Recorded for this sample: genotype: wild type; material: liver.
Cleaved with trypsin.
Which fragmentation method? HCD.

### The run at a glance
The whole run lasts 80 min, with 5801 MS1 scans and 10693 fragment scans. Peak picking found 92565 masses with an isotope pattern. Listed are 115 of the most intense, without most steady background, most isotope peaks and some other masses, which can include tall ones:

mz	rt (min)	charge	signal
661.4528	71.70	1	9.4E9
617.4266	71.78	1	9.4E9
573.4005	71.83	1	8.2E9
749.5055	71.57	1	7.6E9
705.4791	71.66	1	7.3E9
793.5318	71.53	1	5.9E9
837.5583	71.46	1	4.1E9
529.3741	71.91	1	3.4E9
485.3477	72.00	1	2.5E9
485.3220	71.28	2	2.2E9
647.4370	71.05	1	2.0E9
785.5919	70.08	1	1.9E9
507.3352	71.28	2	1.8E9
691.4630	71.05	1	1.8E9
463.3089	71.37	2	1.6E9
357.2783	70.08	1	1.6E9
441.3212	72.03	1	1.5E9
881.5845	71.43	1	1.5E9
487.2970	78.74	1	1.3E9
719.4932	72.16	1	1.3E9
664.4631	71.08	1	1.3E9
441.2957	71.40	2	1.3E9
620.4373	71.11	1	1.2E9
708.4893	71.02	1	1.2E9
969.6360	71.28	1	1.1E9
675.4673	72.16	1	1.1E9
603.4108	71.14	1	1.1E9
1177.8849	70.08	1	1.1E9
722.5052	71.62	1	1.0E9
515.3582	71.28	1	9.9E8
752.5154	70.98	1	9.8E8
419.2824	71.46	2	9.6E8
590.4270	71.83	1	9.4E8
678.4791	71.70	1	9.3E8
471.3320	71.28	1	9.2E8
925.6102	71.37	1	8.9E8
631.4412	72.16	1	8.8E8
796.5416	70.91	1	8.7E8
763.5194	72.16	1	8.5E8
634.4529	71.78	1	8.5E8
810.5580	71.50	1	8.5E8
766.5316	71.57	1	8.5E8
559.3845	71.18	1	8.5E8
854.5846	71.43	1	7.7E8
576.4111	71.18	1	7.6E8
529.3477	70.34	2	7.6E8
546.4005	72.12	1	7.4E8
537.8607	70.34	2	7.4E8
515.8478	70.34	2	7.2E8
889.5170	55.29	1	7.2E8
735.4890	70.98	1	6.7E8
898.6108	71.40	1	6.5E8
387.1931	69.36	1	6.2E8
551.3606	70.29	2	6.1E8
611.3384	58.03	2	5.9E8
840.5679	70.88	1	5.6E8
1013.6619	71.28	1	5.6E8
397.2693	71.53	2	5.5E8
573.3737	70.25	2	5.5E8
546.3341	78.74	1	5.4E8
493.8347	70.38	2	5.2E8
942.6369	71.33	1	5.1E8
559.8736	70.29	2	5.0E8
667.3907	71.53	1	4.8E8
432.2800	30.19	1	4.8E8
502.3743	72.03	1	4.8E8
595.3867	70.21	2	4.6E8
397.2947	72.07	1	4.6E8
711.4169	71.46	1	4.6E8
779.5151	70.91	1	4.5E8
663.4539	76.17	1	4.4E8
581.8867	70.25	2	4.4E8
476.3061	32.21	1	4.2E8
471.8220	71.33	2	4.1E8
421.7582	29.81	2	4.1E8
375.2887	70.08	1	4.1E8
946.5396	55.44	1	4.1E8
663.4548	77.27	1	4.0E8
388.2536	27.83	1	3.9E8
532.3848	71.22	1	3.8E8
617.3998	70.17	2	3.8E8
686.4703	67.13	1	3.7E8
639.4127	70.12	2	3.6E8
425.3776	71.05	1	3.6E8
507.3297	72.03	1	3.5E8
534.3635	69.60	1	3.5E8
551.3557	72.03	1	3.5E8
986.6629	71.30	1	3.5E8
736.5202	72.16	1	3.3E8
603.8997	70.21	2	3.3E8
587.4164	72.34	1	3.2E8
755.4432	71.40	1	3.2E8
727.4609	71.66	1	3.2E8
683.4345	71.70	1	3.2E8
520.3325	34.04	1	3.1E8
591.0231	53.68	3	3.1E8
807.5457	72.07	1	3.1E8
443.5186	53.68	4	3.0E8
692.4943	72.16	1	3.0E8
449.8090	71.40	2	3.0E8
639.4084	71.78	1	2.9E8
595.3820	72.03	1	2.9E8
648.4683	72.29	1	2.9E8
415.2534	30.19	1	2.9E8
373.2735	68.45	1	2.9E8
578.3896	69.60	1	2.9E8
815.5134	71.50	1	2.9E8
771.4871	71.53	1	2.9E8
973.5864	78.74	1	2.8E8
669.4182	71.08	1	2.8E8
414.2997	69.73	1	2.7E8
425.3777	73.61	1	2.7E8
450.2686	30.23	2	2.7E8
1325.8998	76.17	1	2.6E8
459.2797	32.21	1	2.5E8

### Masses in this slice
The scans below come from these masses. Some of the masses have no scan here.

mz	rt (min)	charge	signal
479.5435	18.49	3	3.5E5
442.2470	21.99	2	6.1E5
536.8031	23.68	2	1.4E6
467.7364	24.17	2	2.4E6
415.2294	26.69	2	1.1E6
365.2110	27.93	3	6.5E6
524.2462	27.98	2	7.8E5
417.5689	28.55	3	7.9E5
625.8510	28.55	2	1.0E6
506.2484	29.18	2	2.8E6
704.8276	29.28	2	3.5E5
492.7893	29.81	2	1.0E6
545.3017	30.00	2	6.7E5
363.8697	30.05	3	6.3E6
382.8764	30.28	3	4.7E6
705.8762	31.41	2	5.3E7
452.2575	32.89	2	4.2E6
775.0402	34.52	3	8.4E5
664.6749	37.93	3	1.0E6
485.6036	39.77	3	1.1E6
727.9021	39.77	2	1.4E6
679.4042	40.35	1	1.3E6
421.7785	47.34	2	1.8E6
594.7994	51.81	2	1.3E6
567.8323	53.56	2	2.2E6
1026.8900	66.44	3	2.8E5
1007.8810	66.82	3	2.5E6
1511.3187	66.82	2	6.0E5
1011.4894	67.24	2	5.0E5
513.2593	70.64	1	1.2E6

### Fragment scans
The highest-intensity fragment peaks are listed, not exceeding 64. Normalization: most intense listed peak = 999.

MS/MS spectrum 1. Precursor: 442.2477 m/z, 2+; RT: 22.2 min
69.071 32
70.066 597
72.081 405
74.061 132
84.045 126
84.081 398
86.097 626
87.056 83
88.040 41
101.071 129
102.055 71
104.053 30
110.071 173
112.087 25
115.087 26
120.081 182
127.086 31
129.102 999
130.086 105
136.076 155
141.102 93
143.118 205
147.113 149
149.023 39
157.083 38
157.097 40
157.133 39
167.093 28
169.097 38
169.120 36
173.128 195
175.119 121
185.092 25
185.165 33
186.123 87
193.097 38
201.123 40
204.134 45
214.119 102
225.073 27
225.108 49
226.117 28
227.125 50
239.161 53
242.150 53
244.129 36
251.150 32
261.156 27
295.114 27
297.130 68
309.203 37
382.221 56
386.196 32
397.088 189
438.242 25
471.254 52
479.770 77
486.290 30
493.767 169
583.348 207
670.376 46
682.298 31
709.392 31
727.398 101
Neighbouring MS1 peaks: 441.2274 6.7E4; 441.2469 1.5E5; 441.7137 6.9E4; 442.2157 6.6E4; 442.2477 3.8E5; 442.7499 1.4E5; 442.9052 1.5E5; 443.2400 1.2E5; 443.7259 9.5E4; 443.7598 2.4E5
ID: no peptide assigned

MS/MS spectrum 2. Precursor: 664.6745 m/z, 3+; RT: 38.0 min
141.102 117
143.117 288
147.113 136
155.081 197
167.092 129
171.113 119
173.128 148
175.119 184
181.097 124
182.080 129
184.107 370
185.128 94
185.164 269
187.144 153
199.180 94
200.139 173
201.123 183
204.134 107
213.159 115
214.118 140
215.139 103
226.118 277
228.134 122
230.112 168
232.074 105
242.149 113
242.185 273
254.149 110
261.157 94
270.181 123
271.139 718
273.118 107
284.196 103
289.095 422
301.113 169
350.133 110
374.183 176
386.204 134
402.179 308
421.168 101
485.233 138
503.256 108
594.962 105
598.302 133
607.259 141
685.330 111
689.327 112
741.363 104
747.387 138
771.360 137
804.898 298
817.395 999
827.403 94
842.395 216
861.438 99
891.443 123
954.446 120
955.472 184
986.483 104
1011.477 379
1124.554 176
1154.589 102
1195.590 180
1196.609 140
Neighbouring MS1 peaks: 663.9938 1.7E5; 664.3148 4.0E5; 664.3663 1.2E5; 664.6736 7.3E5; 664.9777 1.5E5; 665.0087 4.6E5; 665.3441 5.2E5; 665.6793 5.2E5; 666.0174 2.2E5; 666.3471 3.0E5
ID: [+57.0215]-VNIDGGAIALGHPLGASGC[+57.0215]R
Reliability: moderate
Peak labels:
  175.119 y1
  242.149 int(GAI)
  271.139 b2
  273.118 int(GASG)
  301.113 int(DGGA)
  598.302 y12++
  607.259 y6
  747.387 y16++
  804.898 y17++
  817.395 y8
  861.438 y18++
  954.446 y9
  1011.477 y10
  1124.554 y11
  1195.590 y12

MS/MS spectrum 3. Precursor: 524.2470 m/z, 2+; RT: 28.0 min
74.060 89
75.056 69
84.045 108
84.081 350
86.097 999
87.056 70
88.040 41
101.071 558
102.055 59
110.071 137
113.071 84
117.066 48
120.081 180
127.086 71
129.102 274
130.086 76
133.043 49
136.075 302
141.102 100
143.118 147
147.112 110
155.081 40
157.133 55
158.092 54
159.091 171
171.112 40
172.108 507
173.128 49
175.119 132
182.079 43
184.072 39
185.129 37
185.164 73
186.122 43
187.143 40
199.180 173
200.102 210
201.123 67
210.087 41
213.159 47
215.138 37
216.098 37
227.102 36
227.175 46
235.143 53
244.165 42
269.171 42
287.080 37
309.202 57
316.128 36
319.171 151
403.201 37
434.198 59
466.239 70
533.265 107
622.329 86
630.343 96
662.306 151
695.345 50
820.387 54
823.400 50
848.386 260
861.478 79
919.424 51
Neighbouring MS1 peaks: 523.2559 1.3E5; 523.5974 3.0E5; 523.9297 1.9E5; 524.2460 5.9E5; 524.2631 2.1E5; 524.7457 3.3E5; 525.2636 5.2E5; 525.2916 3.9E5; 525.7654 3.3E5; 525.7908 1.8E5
ID: [+57.0215]-AAWEVDSGR
Reliability: strong
Peak labels:
  84.045 immonium E-H2O
  88.040 immonium D
  101.071 a1
  102.055 immonium E
  158.092 y1-NH3
  159.091 immonium W
  172.108 a2
  175.119 y1
  200.102 b2
  319.171 y3
  434.198 y4
  533.265 y5
  662.306 y6
  848.386 y7
  919.424 y8

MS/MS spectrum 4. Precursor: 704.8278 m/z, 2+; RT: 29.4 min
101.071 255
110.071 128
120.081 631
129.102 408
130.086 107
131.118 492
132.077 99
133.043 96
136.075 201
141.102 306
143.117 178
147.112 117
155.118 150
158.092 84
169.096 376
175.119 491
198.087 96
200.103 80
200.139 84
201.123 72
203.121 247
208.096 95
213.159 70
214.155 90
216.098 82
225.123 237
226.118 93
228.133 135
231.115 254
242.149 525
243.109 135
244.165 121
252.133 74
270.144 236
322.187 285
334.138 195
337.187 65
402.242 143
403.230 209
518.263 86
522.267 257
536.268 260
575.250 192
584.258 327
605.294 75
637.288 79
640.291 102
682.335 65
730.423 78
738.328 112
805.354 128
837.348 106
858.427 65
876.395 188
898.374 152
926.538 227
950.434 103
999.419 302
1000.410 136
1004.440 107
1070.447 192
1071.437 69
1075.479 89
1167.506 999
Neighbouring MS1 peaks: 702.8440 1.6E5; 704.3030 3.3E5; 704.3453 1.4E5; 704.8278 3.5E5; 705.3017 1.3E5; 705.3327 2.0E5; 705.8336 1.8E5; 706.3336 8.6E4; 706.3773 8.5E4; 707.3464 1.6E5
ID: IQPATC[+57.0215]TDAEFR
Reliability: very strong
Peak labels:
  101.071 immonium Q
  120.081 immonium F
  133.043 immonium C(cam)
  141.102 int(PA-CO)
  158.092 y1-NH3
  169.096 int(PA)
  175.119 y1
  214.155 a2
  225.123 b2-NH3
  226.118 int(QP)
  242.149 b2
  252.133 int(PAT-H2O)
  270.144 int(PAT)
  322.187 y2
  522.267 y4
  575.250 y10-H2O++
  584.258 y10++
  637.288 y5
  898.374 y7
  999.419 y8
  1070.447 y9
  1167.506 y10

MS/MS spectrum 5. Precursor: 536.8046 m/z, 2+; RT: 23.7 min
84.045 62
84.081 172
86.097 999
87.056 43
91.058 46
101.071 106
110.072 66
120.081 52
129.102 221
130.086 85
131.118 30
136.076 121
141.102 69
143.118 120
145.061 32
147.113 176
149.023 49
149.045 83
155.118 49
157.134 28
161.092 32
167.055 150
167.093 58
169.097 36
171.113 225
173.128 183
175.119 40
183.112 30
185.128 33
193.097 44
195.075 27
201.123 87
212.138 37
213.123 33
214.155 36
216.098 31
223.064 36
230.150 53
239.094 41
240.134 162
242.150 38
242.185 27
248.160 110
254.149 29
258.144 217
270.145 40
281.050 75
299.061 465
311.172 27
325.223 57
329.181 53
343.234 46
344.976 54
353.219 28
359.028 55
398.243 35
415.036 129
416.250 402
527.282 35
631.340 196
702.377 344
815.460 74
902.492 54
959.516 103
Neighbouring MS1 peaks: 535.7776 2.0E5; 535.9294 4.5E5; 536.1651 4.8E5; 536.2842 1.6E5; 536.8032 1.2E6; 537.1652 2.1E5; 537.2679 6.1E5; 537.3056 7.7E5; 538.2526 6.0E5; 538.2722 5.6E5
ID: LGSLASQPATK
Reliability: very strong
Peak labels:
  84.045 immonium Q-NH3
  84.081 immonium K-NH3
  86.097 immonium L/I
  101.071 immonium Q
  129.102 y1-H2O
  130.086 y1-NH3
  141.102 int(PA-CO)
  143.118 a2
  145.061 int(GS)
  147.113 y1
  157.134 int(LA-CO)
  169.097 int(PA)
  171.113 b2
  173.128 int(SL-CO)
  183.112 int(SL-H2O)
  185.128 int(LA)
  201.123 int(SL)
  216.098 int(SQ)
  230.150 a3
  240.134 b3-H2O
  248.160 y2
  258.144 b3
  270.145 int(PAT)
  329.181 int(GSLA)
  353.219 b4-H2O
  398.243 y4-H2O
  416.250 y4
  527.282 y5-NH3
  631.340 y6
  702.377 y7
  815.460 y8
  902.492 y9
  959.516 y10

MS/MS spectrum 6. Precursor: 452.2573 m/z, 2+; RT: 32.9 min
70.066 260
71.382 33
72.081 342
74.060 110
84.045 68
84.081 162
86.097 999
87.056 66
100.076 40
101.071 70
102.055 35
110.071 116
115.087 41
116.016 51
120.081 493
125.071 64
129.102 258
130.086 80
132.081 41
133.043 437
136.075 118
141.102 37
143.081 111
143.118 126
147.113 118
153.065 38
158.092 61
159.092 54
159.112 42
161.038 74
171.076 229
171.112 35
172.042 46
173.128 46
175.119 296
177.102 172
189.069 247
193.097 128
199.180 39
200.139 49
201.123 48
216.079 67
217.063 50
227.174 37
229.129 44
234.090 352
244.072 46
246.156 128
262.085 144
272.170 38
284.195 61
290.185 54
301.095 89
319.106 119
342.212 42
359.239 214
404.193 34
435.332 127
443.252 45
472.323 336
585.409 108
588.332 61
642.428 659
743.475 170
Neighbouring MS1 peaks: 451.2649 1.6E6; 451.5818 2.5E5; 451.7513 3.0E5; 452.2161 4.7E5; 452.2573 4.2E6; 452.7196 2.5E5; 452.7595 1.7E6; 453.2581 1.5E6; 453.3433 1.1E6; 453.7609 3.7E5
ID: C[+57.0215]TGLLLAR
Reliability: very strong
Peak labels:
  74.060 immonium T
  86.097 immonium L/I
  133.043 a1
  143.118 int(GL-CO)
  158.092 y1-NH3
  171.112 int(GL)
  175.119 y1
  199.180 int(LL-CO)
  227.174 int(LL)
  229.129 y2-NH3
  234.090 a2
  244.072 b2-H2O
  246.156 y2
  262.085 b2
  284.195 int(GLL)
  301.095 b3-H2O
  319.106 b3
  342.212 y3-NH3
  359.239 y3
  443.252 prec-H2O++
  472.323 y4
  585.409 y5
  642.428 y6
  743.475 y7

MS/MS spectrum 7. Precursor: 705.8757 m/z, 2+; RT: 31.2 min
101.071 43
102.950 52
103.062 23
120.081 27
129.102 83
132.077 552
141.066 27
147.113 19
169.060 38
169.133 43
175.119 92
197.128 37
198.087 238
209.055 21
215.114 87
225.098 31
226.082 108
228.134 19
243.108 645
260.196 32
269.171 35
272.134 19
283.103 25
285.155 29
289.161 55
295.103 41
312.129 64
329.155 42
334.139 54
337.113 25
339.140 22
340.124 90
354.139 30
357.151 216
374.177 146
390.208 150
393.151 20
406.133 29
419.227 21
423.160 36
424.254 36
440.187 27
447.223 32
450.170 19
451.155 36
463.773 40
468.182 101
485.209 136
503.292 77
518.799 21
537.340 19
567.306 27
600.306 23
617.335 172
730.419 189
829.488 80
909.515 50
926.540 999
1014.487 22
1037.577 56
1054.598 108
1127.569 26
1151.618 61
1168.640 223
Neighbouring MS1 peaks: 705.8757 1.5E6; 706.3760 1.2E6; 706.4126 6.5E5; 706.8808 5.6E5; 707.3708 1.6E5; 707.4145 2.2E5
ID: [+57.0215]-GQNQPVLNITNR
Reliability: weak
Peak labels:
  101.071 immonium Q
  169.133 int(PV-CO)
  175.119 y1
  197.128 int(PV)
  215.114 a2
  225.098 b2-H2O
  226.082 b2-NH3
  228.134 int(LN)
  243.108 b2
  272.134 y2-NH3
  289.161 y2
  329.155 a3
  339.140 b3-H2O
  340.124 b3-NH3
  357.151 b3
  390.208 y3
  424.254 int(PVLN)
  463.773 y8++
  468.182 b4-NH3
  485.209 b4
  503.292 y4
  518.799 y9-H2O++
  537.340 int(PVLNI)
  600.306 y5-NH3
  617.335 y5
  730.419 y6
  829.488 y7
  909.515 y8-NH3
  926.540 y8
  1037.577 y9-NH3
  1054.598 y9
  1151.618 y10-NH3
  1168.640 y10

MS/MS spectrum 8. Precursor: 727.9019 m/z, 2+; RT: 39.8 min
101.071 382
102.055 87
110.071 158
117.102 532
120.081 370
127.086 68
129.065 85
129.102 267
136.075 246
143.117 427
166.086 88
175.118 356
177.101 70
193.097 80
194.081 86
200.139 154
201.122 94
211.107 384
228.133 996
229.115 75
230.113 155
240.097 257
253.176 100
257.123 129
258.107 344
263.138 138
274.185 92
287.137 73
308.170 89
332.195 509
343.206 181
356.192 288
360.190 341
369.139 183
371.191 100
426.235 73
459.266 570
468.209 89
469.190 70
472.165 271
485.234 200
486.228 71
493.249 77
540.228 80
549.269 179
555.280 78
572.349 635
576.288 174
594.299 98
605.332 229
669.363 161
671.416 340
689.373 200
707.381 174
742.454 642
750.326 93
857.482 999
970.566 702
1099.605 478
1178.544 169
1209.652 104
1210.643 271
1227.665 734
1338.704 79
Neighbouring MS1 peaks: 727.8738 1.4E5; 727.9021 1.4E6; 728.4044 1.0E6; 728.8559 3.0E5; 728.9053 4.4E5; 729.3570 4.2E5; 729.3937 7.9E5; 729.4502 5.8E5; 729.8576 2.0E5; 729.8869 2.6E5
ID: VQQEIDAVIGQVR
Reliability: very strong
Peak labels:
  101.071 immonium Q
  102.055 immonium E
  175.118 y1
  200.139 a2
  201.122 int(ID-CO)
  211.107 b2-NH3
  228.133 b2
  229.115 int(ID)
  230.113 int(QE-CO)
  240.097 int(QE-H2O)
  257.123 int(QQ)
  258.107 int(QE)
  274.185 y2
  356.192 b3
  371.191 int(QEI)
  459.266 y4
  468.209 b4-NH3
  485.234 b4
  572.349 y5
  605.332 y11-H2O++
  669.363 y12-H2O++
  671.416 y6
  742.454 y7
  857.482 y8
  970.566 y9
  1099.605 y10
  1209.652 y11-H2O
  1210.643 y11-NH3
  1227.665 y11
  1338.704 y12-NH3

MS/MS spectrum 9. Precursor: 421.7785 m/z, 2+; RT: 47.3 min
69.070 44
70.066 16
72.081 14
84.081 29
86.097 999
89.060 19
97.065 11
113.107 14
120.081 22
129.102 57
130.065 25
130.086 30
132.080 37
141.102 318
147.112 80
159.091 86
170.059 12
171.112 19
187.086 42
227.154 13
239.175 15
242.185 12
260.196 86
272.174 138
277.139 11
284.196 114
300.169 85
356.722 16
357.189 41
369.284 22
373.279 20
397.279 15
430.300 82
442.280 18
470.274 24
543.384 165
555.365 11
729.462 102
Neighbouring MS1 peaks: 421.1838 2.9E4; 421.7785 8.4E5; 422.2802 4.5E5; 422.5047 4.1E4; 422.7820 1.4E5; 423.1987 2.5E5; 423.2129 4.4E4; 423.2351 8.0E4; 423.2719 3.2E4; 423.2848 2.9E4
ID: WLLGLLK
Reliability: very strong
Peak labels:
  84.081 immonium K-NH3
  86.097 immonium L/I
  129.102 y1-H2O
  130.086 y1-NH3
  147.112 y1
  159.091 immonium W
  171.112 int(LG)
  242.185 y2-H2O
  260.196 y2
  272.174 a2
  284.196 int(LLG)
  300.169 b2
  373.279 y3
  397.279 int(LLGL)
  430.300 y4
  442.280 a4
  470.274 b4
  543.384 y5

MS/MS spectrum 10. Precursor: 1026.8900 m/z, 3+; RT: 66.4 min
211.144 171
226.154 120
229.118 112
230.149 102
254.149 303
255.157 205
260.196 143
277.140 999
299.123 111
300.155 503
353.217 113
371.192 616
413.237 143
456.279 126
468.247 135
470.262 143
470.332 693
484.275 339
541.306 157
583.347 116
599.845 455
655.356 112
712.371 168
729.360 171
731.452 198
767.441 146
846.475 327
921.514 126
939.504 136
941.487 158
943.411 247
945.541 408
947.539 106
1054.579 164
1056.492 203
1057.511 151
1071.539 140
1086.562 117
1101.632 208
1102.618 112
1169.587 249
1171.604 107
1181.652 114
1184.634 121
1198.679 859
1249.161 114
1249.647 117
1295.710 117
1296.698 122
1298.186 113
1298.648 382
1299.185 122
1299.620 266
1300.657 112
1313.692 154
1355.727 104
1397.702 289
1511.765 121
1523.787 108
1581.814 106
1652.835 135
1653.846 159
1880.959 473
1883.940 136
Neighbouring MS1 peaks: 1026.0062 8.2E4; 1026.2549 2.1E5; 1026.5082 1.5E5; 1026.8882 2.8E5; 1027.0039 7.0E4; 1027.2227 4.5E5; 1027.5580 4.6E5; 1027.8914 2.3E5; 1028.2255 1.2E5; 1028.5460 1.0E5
ID: ADIALVELLYH[+57.0215]VEELDPGVVDNFPLLK
Reliability: weak
Also possible: ADIALVELLYHVE[+57.0215]ELDPGVVDNFPLLK - very weak
Peak labels for the first candidate:
  211.144 int(PL)
  229.118 int(DI)
  254.149 int(PGV)
  260.196 y2
  300.155 b3
  353.217 int(PGVV)
  371.192 b4
  413.237 int(DIAL)
  456.279 a5
  468.247 int(PGVVD)
  470.332 y4
  484.275 b5
  583.347 b6
  599.845 y11++
  731.452 y6
  846.475 y7
  945.541 y8
  1101.632 b10
  1181.652 y11-NH3
  1198.679 y11
  1295.710 b11
  1296.698 y12-NH3
  1298.186 y22++
  1313.692 y12
  1523.787 b13
  1652.835 b14
  1653.846 b14 isotope
  1880.959 b16

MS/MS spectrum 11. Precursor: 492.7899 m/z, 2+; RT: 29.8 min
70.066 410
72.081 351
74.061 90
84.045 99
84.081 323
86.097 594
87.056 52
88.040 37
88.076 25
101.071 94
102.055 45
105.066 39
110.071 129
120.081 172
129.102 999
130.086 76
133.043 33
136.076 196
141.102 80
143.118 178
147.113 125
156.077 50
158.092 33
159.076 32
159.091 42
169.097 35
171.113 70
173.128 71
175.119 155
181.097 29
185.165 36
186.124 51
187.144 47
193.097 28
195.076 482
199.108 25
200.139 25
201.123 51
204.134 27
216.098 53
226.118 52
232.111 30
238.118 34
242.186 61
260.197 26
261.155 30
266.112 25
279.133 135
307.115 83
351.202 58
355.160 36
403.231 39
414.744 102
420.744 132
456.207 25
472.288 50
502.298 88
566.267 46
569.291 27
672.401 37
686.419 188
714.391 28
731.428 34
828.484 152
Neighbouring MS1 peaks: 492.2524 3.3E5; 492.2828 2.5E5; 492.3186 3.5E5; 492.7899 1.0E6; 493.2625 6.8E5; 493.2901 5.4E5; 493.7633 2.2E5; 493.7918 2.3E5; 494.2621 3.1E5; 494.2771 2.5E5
ID: [+57.0215]-VPQETLLK
Reliability: weak
Peak labels:
  70.066 immonium P
  72.081 immonium V
  74.061 immonium T
  84.045 immonium E-H2O
  84.081 immonium K-NH3
  86.097 immonium L/I
  101.071 immonium Q
  102.055 immonium E
  129.102 a1
  130.086 y1-NH3
  147.113 y1
  226.118 int(PQ)
  242.186 y2-H2O
  260.197 y2
  355.160 int(PQE)
  414.744 y7++
  456.207 int(PQET)
  569.291 int(PQETL)
  731.428 y6
  828.484 y7

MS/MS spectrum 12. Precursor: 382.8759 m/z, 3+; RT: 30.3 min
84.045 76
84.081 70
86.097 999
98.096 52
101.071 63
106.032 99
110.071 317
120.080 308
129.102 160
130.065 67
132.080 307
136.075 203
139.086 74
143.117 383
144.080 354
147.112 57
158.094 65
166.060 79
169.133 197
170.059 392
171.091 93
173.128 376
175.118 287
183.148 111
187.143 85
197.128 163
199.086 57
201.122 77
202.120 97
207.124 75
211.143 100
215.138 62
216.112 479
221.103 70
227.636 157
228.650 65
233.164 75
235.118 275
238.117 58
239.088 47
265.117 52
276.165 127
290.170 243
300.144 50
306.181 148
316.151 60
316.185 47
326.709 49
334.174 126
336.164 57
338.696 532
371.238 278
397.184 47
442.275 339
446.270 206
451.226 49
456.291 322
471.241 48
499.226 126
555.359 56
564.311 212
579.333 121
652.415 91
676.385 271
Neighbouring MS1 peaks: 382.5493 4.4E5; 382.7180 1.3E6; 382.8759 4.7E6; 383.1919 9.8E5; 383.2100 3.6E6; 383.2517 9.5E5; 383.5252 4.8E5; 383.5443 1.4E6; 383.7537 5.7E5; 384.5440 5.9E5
ID: [+57.0215]-WAGVPHAPVR
Reliability: weak
Peak labels:
  110.071 immonium H
  175.118 y1
  216.112 a1
  290.170 y5++
  338.696 y6++
  371.238 y3
  442.275 y4
  579.333 y5
  676.385 y6

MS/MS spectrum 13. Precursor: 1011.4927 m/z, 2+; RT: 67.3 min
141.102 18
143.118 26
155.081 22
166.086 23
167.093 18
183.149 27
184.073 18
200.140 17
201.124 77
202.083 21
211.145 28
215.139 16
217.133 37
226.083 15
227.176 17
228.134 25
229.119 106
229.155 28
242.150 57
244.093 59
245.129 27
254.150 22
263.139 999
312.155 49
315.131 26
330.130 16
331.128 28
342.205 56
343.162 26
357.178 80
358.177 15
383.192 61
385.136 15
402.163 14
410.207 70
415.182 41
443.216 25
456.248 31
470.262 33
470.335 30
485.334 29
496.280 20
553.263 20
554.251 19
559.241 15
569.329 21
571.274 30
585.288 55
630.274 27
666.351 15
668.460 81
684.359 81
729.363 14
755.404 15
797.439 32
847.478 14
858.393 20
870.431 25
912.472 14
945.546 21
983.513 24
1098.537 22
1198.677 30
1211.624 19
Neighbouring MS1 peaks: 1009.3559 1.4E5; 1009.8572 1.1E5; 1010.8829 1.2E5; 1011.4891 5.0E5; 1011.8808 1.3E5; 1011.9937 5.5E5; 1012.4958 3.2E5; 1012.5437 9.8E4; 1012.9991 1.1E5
ID: DILQDVLDADLSNEAFPF
Reliability: very strong
Peak labels:
  166.086 y1
  184.073 int(SN-H2O)
  201.124 a2
  202.083 int(SN)
  227.176 int(IL)
  229.119 b2
  242.150 int(LQ)
  244.093 int(QD)
  245.129 y2-H2O
  263.139 y2
  315.131 int(NEA)
  331.128 int(SNE)
  342.205 b3
  343.162 int(QDV)
  357.178 int(LQD)
  402.163 int(SNEA)
  410.207 y3
  415.182 int(LDAD)
  443.216 int(DVLD)
  456.248 int(LQDV)
  470.262 b4
  585.288 b5
  666.351 b6-H2O
  684.359 b6
  797.439 b7
  912.472 b8
  983.513 b9
  1098.537 b10
  1211.624 b11

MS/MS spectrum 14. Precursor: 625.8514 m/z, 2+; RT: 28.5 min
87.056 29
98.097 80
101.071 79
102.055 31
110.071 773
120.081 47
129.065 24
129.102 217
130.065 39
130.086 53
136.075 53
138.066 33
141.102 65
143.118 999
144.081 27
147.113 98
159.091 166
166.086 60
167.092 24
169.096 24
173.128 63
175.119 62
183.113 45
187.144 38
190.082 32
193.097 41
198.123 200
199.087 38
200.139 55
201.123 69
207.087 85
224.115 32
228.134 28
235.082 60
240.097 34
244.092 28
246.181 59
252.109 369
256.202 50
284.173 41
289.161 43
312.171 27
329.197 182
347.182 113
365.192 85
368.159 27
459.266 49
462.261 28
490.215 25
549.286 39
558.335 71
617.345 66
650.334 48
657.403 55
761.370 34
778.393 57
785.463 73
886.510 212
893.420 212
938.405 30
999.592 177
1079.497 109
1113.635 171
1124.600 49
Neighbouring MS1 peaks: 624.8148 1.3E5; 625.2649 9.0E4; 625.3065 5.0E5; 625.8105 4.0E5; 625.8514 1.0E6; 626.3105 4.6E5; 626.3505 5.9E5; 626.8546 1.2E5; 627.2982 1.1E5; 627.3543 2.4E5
ID: HNITQVVAVGGR
Reliability: very strong
Peak labels:
  87.056 immonium N
  101.071 immonium Q
  110.071 immonium H
  175.119 y1
  224.115 a2
  228.134 int(AVG)
  235.082 b2-NH3
  252.109 b2
  289.161 y3
  365.192 b3
  459.266 y5
  558.335 y6
  657.403 y7
  785.463 y8
  886.510 y9
  999.592 y10
  1113.635 y11

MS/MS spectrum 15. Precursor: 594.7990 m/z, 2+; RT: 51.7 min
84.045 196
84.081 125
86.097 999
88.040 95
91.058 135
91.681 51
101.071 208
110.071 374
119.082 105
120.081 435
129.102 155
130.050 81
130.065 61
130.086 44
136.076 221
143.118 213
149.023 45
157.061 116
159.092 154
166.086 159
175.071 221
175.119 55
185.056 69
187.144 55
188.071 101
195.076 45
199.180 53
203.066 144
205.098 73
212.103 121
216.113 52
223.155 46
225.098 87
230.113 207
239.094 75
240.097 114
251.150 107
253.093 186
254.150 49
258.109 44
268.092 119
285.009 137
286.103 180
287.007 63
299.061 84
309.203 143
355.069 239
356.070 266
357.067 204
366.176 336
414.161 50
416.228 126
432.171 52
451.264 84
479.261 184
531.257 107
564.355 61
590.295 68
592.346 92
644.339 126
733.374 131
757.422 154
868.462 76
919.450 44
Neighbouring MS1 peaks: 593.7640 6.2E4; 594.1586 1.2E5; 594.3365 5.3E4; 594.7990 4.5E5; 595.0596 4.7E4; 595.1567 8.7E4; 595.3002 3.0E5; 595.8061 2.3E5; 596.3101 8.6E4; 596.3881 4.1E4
ID: DSTQLLDHLF
Reliability: very strong
Peak labels:
  84.045 immonium Q-NH3
  86.097 immonium L/I
  88.040 a1
  101.071 immonium Q
  110.071 immonium H
  120.081 immonium F
  166.086 y1
  175.071 a2
  185.056 b2-H2O
  203.066 b2
  286.103 b3-H2O
  366.176 int(LDH)
  414.161 b4-H2O
  416.228 y3
  432.171 b4
  479.261 int(LLDH)
  531.257 y4
  644.339 y5
  757.422 y6
  868.462 y7-NH3

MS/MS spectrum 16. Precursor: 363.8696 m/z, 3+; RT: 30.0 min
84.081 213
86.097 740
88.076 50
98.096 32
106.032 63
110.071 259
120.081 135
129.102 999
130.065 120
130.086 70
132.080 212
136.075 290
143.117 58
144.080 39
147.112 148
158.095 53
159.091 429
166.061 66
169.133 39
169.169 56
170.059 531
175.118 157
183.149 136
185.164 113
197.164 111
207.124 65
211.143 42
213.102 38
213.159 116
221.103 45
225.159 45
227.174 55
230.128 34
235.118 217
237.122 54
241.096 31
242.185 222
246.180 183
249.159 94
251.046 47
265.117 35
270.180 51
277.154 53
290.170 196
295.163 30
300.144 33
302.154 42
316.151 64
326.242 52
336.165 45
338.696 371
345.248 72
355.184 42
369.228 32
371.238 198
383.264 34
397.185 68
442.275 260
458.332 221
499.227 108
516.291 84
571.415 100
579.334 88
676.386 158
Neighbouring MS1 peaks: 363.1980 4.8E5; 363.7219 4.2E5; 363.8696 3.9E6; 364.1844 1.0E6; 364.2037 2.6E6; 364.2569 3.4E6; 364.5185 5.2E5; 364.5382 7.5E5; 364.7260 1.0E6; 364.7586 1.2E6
ID: WAGVPHAPVR
Reliability: very strong
Peak labels:
  110.071 immonium H
  159.091 immonium W
  175.118 y1
  230.128 a2
  290.170 y5++
  338.696 y6++
  371.238 y3
  442.275 y4
  579.334 y5
  676.386 y6

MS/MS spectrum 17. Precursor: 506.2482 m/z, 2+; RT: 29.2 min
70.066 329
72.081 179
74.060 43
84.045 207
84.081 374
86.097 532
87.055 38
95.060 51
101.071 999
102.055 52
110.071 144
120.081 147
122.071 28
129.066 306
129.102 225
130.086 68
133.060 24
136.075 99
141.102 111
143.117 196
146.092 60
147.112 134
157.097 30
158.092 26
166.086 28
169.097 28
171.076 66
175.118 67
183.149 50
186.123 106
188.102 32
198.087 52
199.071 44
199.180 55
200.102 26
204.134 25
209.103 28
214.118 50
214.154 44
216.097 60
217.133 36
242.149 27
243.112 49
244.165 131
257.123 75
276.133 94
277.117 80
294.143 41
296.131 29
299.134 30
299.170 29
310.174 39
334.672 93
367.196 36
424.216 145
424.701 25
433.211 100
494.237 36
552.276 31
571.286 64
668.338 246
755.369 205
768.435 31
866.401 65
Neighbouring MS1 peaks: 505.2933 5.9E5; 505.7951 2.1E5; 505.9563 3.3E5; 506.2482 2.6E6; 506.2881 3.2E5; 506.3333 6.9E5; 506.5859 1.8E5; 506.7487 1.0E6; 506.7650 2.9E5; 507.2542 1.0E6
ID: GAQSPFGGYK
Reliability: very strong
Peak labels:
  70.066 immonium P
  84.045 immonium Q-NH3
  84.081 immonium K-NH3
  101.071 a2
  120.081 immonium F
  129.066 b2
  129.102 y1-H2O
  130.086 y1-NH3
  136.075 immonium Y
  147.112 y1
  188.102 int(QS-CO)
  198.087 int(QS-H2O)
  200.102 int(AQ)
  216.097 int(QS)
  257.123 b3
  310.174 y2
  334.672 y6++
  367.196 y3
  424.216 y4
  433.211 y8-H2O++
  571.286 y5
  668.338 y6
  755.369 y7
  866.401 y8-NH3

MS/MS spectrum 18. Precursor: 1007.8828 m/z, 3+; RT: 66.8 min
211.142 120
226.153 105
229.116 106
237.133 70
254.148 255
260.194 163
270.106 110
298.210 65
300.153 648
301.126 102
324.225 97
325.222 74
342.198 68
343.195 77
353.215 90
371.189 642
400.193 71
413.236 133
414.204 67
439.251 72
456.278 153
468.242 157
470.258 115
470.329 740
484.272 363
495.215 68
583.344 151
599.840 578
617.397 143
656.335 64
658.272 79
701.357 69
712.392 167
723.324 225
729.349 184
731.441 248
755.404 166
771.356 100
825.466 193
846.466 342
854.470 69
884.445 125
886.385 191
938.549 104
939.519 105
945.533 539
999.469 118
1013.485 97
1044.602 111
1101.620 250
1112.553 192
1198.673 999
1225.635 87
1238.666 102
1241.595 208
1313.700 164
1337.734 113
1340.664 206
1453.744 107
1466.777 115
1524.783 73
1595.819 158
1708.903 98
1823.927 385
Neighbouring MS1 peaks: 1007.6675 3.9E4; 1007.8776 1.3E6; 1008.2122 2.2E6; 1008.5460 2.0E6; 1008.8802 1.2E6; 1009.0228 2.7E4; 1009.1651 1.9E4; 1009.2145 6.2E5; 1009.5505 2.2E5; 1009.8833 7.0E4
ID: ADIALVELLYHVEELDPGVVDNFPLLK
Reliability: very strong
Peak labels:
  211.142 int(PL)
  229.116 int(DI)
  237.133 int(HV)
  254.148 int(PGV)
  260.194 y2
  270.106 int(DPG)
  298.210 int(IAL)
  300.153 b3
  301.126 int(YH)
  324.225 int(PLL)
  342.198 int(LVE)
  343.195 a4
  353.215 int(PGVV)
  371.189 b4
  400.193 int(YHV)
  413.236 int(DIAL)
  456.278 a5
  468.242 int(PGVVD)
  470.329 y4
  484.272 b5
  495.215 int(HVEE)
  583.344 b6
  599.840 y11++
  617.397 y5
  731.441 y6
  825.466 b8
  846.466 y7
  938.549 b9
  945.533 y8
  1044.602 y9
  1101.620 b10
  1198.673 y11
  1238.666 b11
  1313.700 y12
  1337.734 b12
  1466.777 b13
  1595.819 b14
  1708.903 b15
  1823.927 b16

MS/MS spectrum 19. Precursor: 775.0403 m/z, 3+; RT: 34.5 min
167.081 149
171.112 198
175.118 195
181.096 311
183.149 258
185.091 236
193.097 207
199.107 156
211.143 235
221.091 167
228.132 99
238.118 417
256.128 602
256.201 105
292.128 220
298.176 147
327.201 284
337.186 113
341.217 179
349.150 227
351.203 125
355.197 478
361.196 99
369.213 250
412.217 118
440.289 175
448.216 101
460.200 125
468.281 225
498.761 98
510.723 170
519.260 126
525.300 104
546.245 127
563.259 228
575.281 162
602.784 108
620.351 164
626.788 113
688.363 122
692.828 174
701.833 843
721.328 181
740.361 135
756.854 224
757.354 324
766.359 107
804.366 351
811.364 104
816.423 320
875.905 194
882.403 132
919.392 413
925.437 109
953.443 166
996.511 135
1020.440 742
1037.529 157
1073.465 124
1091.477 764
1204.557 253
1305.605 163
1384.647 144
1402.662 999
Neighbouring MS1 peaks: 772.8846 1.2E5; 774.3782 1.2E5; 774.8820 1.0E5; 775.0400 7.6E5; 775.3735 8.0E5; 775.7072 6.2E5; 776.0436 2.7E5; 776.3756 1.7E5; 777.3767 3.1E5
ID: no reliable match

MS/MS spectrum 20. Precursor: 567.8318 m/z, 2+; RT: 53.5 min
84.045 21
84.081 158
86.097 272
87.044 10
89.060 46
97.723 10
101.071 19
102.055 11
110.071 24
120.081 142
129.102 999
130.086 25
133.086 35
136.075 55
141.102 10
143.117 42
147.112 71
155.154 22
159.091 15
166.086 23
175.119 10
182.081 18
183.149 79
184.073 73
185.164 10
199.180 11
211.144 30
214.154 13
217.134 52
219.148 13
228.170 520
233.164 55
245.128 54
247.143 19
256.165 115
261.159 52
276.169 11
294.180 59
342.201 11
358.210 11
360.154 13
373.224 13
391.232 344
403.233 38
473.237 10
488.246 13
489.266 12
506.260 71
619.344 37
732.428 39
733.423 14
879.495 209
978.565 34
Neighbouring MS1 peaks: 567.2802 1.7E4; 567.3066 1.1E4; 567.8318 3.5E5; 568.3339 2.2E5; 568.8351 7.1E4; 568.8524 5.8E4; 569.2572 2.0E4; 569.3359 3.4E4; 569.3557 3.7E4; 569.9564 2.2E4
ID: [+57.0215]-VVFLIDPFK
Reliability: strong
Peak labels:
  84.081 immonium K-NH3
  86.097 immonium L/I
  120.081 immonium F
  129.102 a1
  130.086 y1-NH3
  147.112 y1
  217.134 int(PF-CO)
  219.148 int(VF-CO)
  228.170 a2
  233.164 int(FL-CO)
  245.128 int(PF)
  247.143 int(VF)
  256.165 b2
  261.159 int(FL)
  276.169 y2-H2O
  294.180 y2
  342.201 int(LID)
  360.154 int(DPF)
  373.224 y3-H2O
  391.232 y3
  403.233 b3
  473.237 int(IDPF)
  488.246 y4-H2O
  489.266 int(FLID)
  506.260 y4
  619.344 y5
  732.428 y6
  879.495 y7
  978.565 y8

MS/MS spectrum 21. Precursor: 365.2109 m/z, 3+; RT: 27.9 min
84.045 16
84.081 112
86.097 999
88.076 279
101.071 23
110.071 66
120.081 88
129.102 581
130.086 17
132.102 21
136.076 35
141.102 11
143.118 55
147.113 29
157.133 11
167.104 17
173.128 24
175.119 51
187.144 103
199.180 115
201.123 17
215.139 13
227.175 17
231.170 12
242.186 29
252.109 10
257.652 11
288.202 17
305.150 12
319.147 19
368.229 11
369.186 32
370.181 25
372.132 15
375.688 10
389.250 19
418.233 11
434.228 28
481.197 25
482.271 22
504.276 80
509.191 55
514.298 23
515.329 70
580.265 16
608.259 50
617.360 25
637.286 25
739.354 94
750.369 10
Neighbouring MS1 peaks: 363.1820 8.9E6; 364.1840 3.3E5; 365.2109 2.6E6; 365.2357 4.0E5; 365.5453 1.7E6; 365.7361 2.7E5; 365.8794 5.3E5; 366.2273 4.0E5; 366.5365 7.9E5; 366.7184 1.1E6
ID: IIKPC[+57.0215]NHVL
Reliability: strong
Peak labels:
  84.081 immonium K-NH3
  86.097 immonium L/I
  110.071 immonium H
  132.102 y1
  199.180 a2
  227.175 b2
  231.170 y2
  242.186 int(IK)
  252.109 int(NH)
  368.229 y3
  370.181 y6++
  372.132 int(PC[+57.0215]N)
  434.228 y7++
  482.271 y4
  509.191 int(PC[+57.0215]NH)
  608.259 int(PC[+57.0215]NHV)
  739.354 y6

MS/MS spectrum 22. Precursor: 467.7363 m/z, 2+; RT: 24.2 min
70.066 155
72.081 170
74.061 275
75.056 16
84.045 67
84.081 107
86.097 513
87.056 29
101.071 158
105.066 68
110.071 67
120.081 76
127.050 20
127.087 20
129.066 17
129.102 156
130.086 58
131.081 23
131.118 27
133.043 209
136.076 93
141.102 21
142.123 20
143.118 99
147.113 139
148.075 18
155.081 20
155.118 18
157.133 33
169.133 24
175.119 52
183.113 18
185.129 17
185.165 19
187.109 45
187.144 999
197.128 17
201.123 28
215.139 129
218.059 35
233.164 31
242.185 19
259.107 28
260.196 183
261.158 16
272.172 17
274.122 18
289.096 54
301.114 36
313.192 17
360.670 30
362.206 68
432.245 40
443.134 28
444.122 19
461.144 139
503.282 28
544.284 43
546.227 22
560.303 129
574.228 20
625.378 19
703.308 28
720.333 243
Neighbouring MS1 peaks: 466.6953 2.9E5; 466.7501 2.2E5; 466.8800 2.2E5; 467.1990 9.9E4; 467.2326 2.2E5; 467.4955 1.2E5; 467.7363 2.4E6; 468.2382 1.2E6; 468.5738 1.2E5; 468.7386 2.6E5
ID: TLC[+57.0215]GAGDIK
Reliability: very strong
Peak labels:
  74.061 a1
  84.081 immonium K-NH3
  86.097 immonium L/I
  101.071 int(GA-CO)
  129.066 int(GA)
  129.102 y1-H2O
  130.086 y1-NH3
  133.043 immonium C(cam)
  147.113 y1
  187.144 a2
  197.128 b2-H2O
  215.139 b2
  218.059 int(C[+57.0215]G)
  242.185 y2-H2O
  260.196 y2
  274.122 int(LC[+57.0215])
  289.096 int(C[+57.0215]GA)
  301.114 int(GAGD)
  360.670 y7++
  432.245 y4
  503.282 y5
  560.303 y6
  703.308 y7-NH3
  720.333 y7

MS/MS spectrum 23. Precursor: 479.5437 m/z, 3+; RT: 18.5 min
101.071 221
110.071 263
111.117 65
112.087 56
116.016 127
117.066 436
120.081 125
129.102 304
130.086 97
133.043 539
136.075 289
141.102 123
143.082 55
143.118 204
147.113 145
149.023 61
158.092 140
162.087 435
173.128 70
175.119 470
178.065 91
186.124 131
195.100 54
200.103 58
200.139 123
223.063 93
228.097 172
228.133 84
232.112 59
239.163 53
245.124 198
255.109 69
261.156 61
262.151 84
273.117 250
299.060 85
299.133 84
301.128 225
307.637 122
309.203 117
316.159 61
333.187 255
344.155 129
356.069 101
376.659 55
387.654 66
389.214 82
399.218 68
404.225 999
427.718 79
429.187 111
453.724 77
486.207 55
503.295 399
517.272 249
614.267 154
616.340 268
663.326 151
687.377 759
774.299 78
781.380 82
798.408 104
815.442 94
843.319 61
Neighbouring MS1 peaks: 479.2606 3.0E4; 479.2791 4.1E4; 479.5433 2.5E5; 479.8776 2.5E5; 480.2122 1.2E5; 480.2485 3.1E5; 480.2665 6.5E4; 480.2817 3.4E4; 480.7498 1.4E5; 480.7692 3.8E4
ID: YHQGQC[+57.0215]C[+57.0215]VAASR
Reliability: very strong
Peak labels:
  101.071 immonium Q
  110.071 immonium H
  112.087 immonium R-NH3
  133.043 immonium C(cam)
  136.075 immonium Y
  158.092 y1-NH3
  175.119 y1
  245.124 y2-NH3
  262.151 y2
  301.128 b2
  307.637 b5++
  316.159 y3-NH3
  333.187 y3
  387.654 b6++
  404.225 y4
  429.187 b3
  486.207 b4
  503.295 y5
  614.267 b5
  663.326 y6
  774.299 b6

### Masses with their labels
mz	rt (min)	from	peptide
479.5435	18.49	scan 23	YHQGQC[+57.0215]C[+57.0215]VAASR
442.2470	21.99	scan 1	not assigned
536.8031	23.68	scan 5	LGSLASQPATK
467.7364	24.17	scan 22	TLC[+57.0215]GAGDIK
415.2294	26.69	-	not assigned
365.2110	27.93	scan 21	IIKPC[+57.0215]NHVL
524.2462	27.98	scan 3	[+57.0215]-AAWEVDSGR
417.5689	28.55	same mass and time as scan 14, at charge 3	HNITQVVAVGGR
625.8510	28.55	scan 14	HNITQVVAVGGR
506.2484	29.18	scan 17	GAQSPFGGYK
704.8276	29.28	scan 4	IQPATC[+57.0215]TDAEFR
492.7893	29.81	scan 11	[+57.0215]-VPQETLLK (uncertain)
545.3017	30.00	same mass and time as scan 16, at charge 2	WAGVPHAPVR
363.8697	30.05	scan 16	WAGVPHAPVR
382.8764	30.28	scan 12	[+57.0215]-WAGVPHAPVR (uncertain)
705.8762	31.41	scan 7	[+57.0215]-GQNQPVLNITNR (uncertain)
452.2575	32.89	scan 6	C[+57.0215]TGLLLAR
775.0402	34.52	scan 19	not assigned
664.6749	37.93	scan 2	[+57.0215]-VNIDGGAIALGHPLGASGC[+57.0215]R (uncertain)
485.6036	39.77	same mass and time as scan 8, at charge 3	VQQEIDAVIGQVR
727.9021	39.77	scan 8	VQQEIDAVIGQVR
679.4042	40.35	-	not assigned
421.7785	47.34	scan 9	WLLGLLK
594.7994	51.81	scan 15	DSTQLLDHLF
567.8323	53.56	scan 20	[+57.0215]-VVFLIDPFK
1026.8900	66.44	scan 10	ADIALVELLYH[+57.0215]VEELDPGVVDNFPLLK (uncertain)
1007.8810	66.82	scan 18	ADIALVELLYHVEELDPGVVDNFPLLK
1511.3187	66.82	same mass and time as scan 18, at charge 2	ADIALVELLYHVEELDPGVVDNFPLLK
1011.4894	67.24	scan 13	DILQDVLDADLSNEAFPF
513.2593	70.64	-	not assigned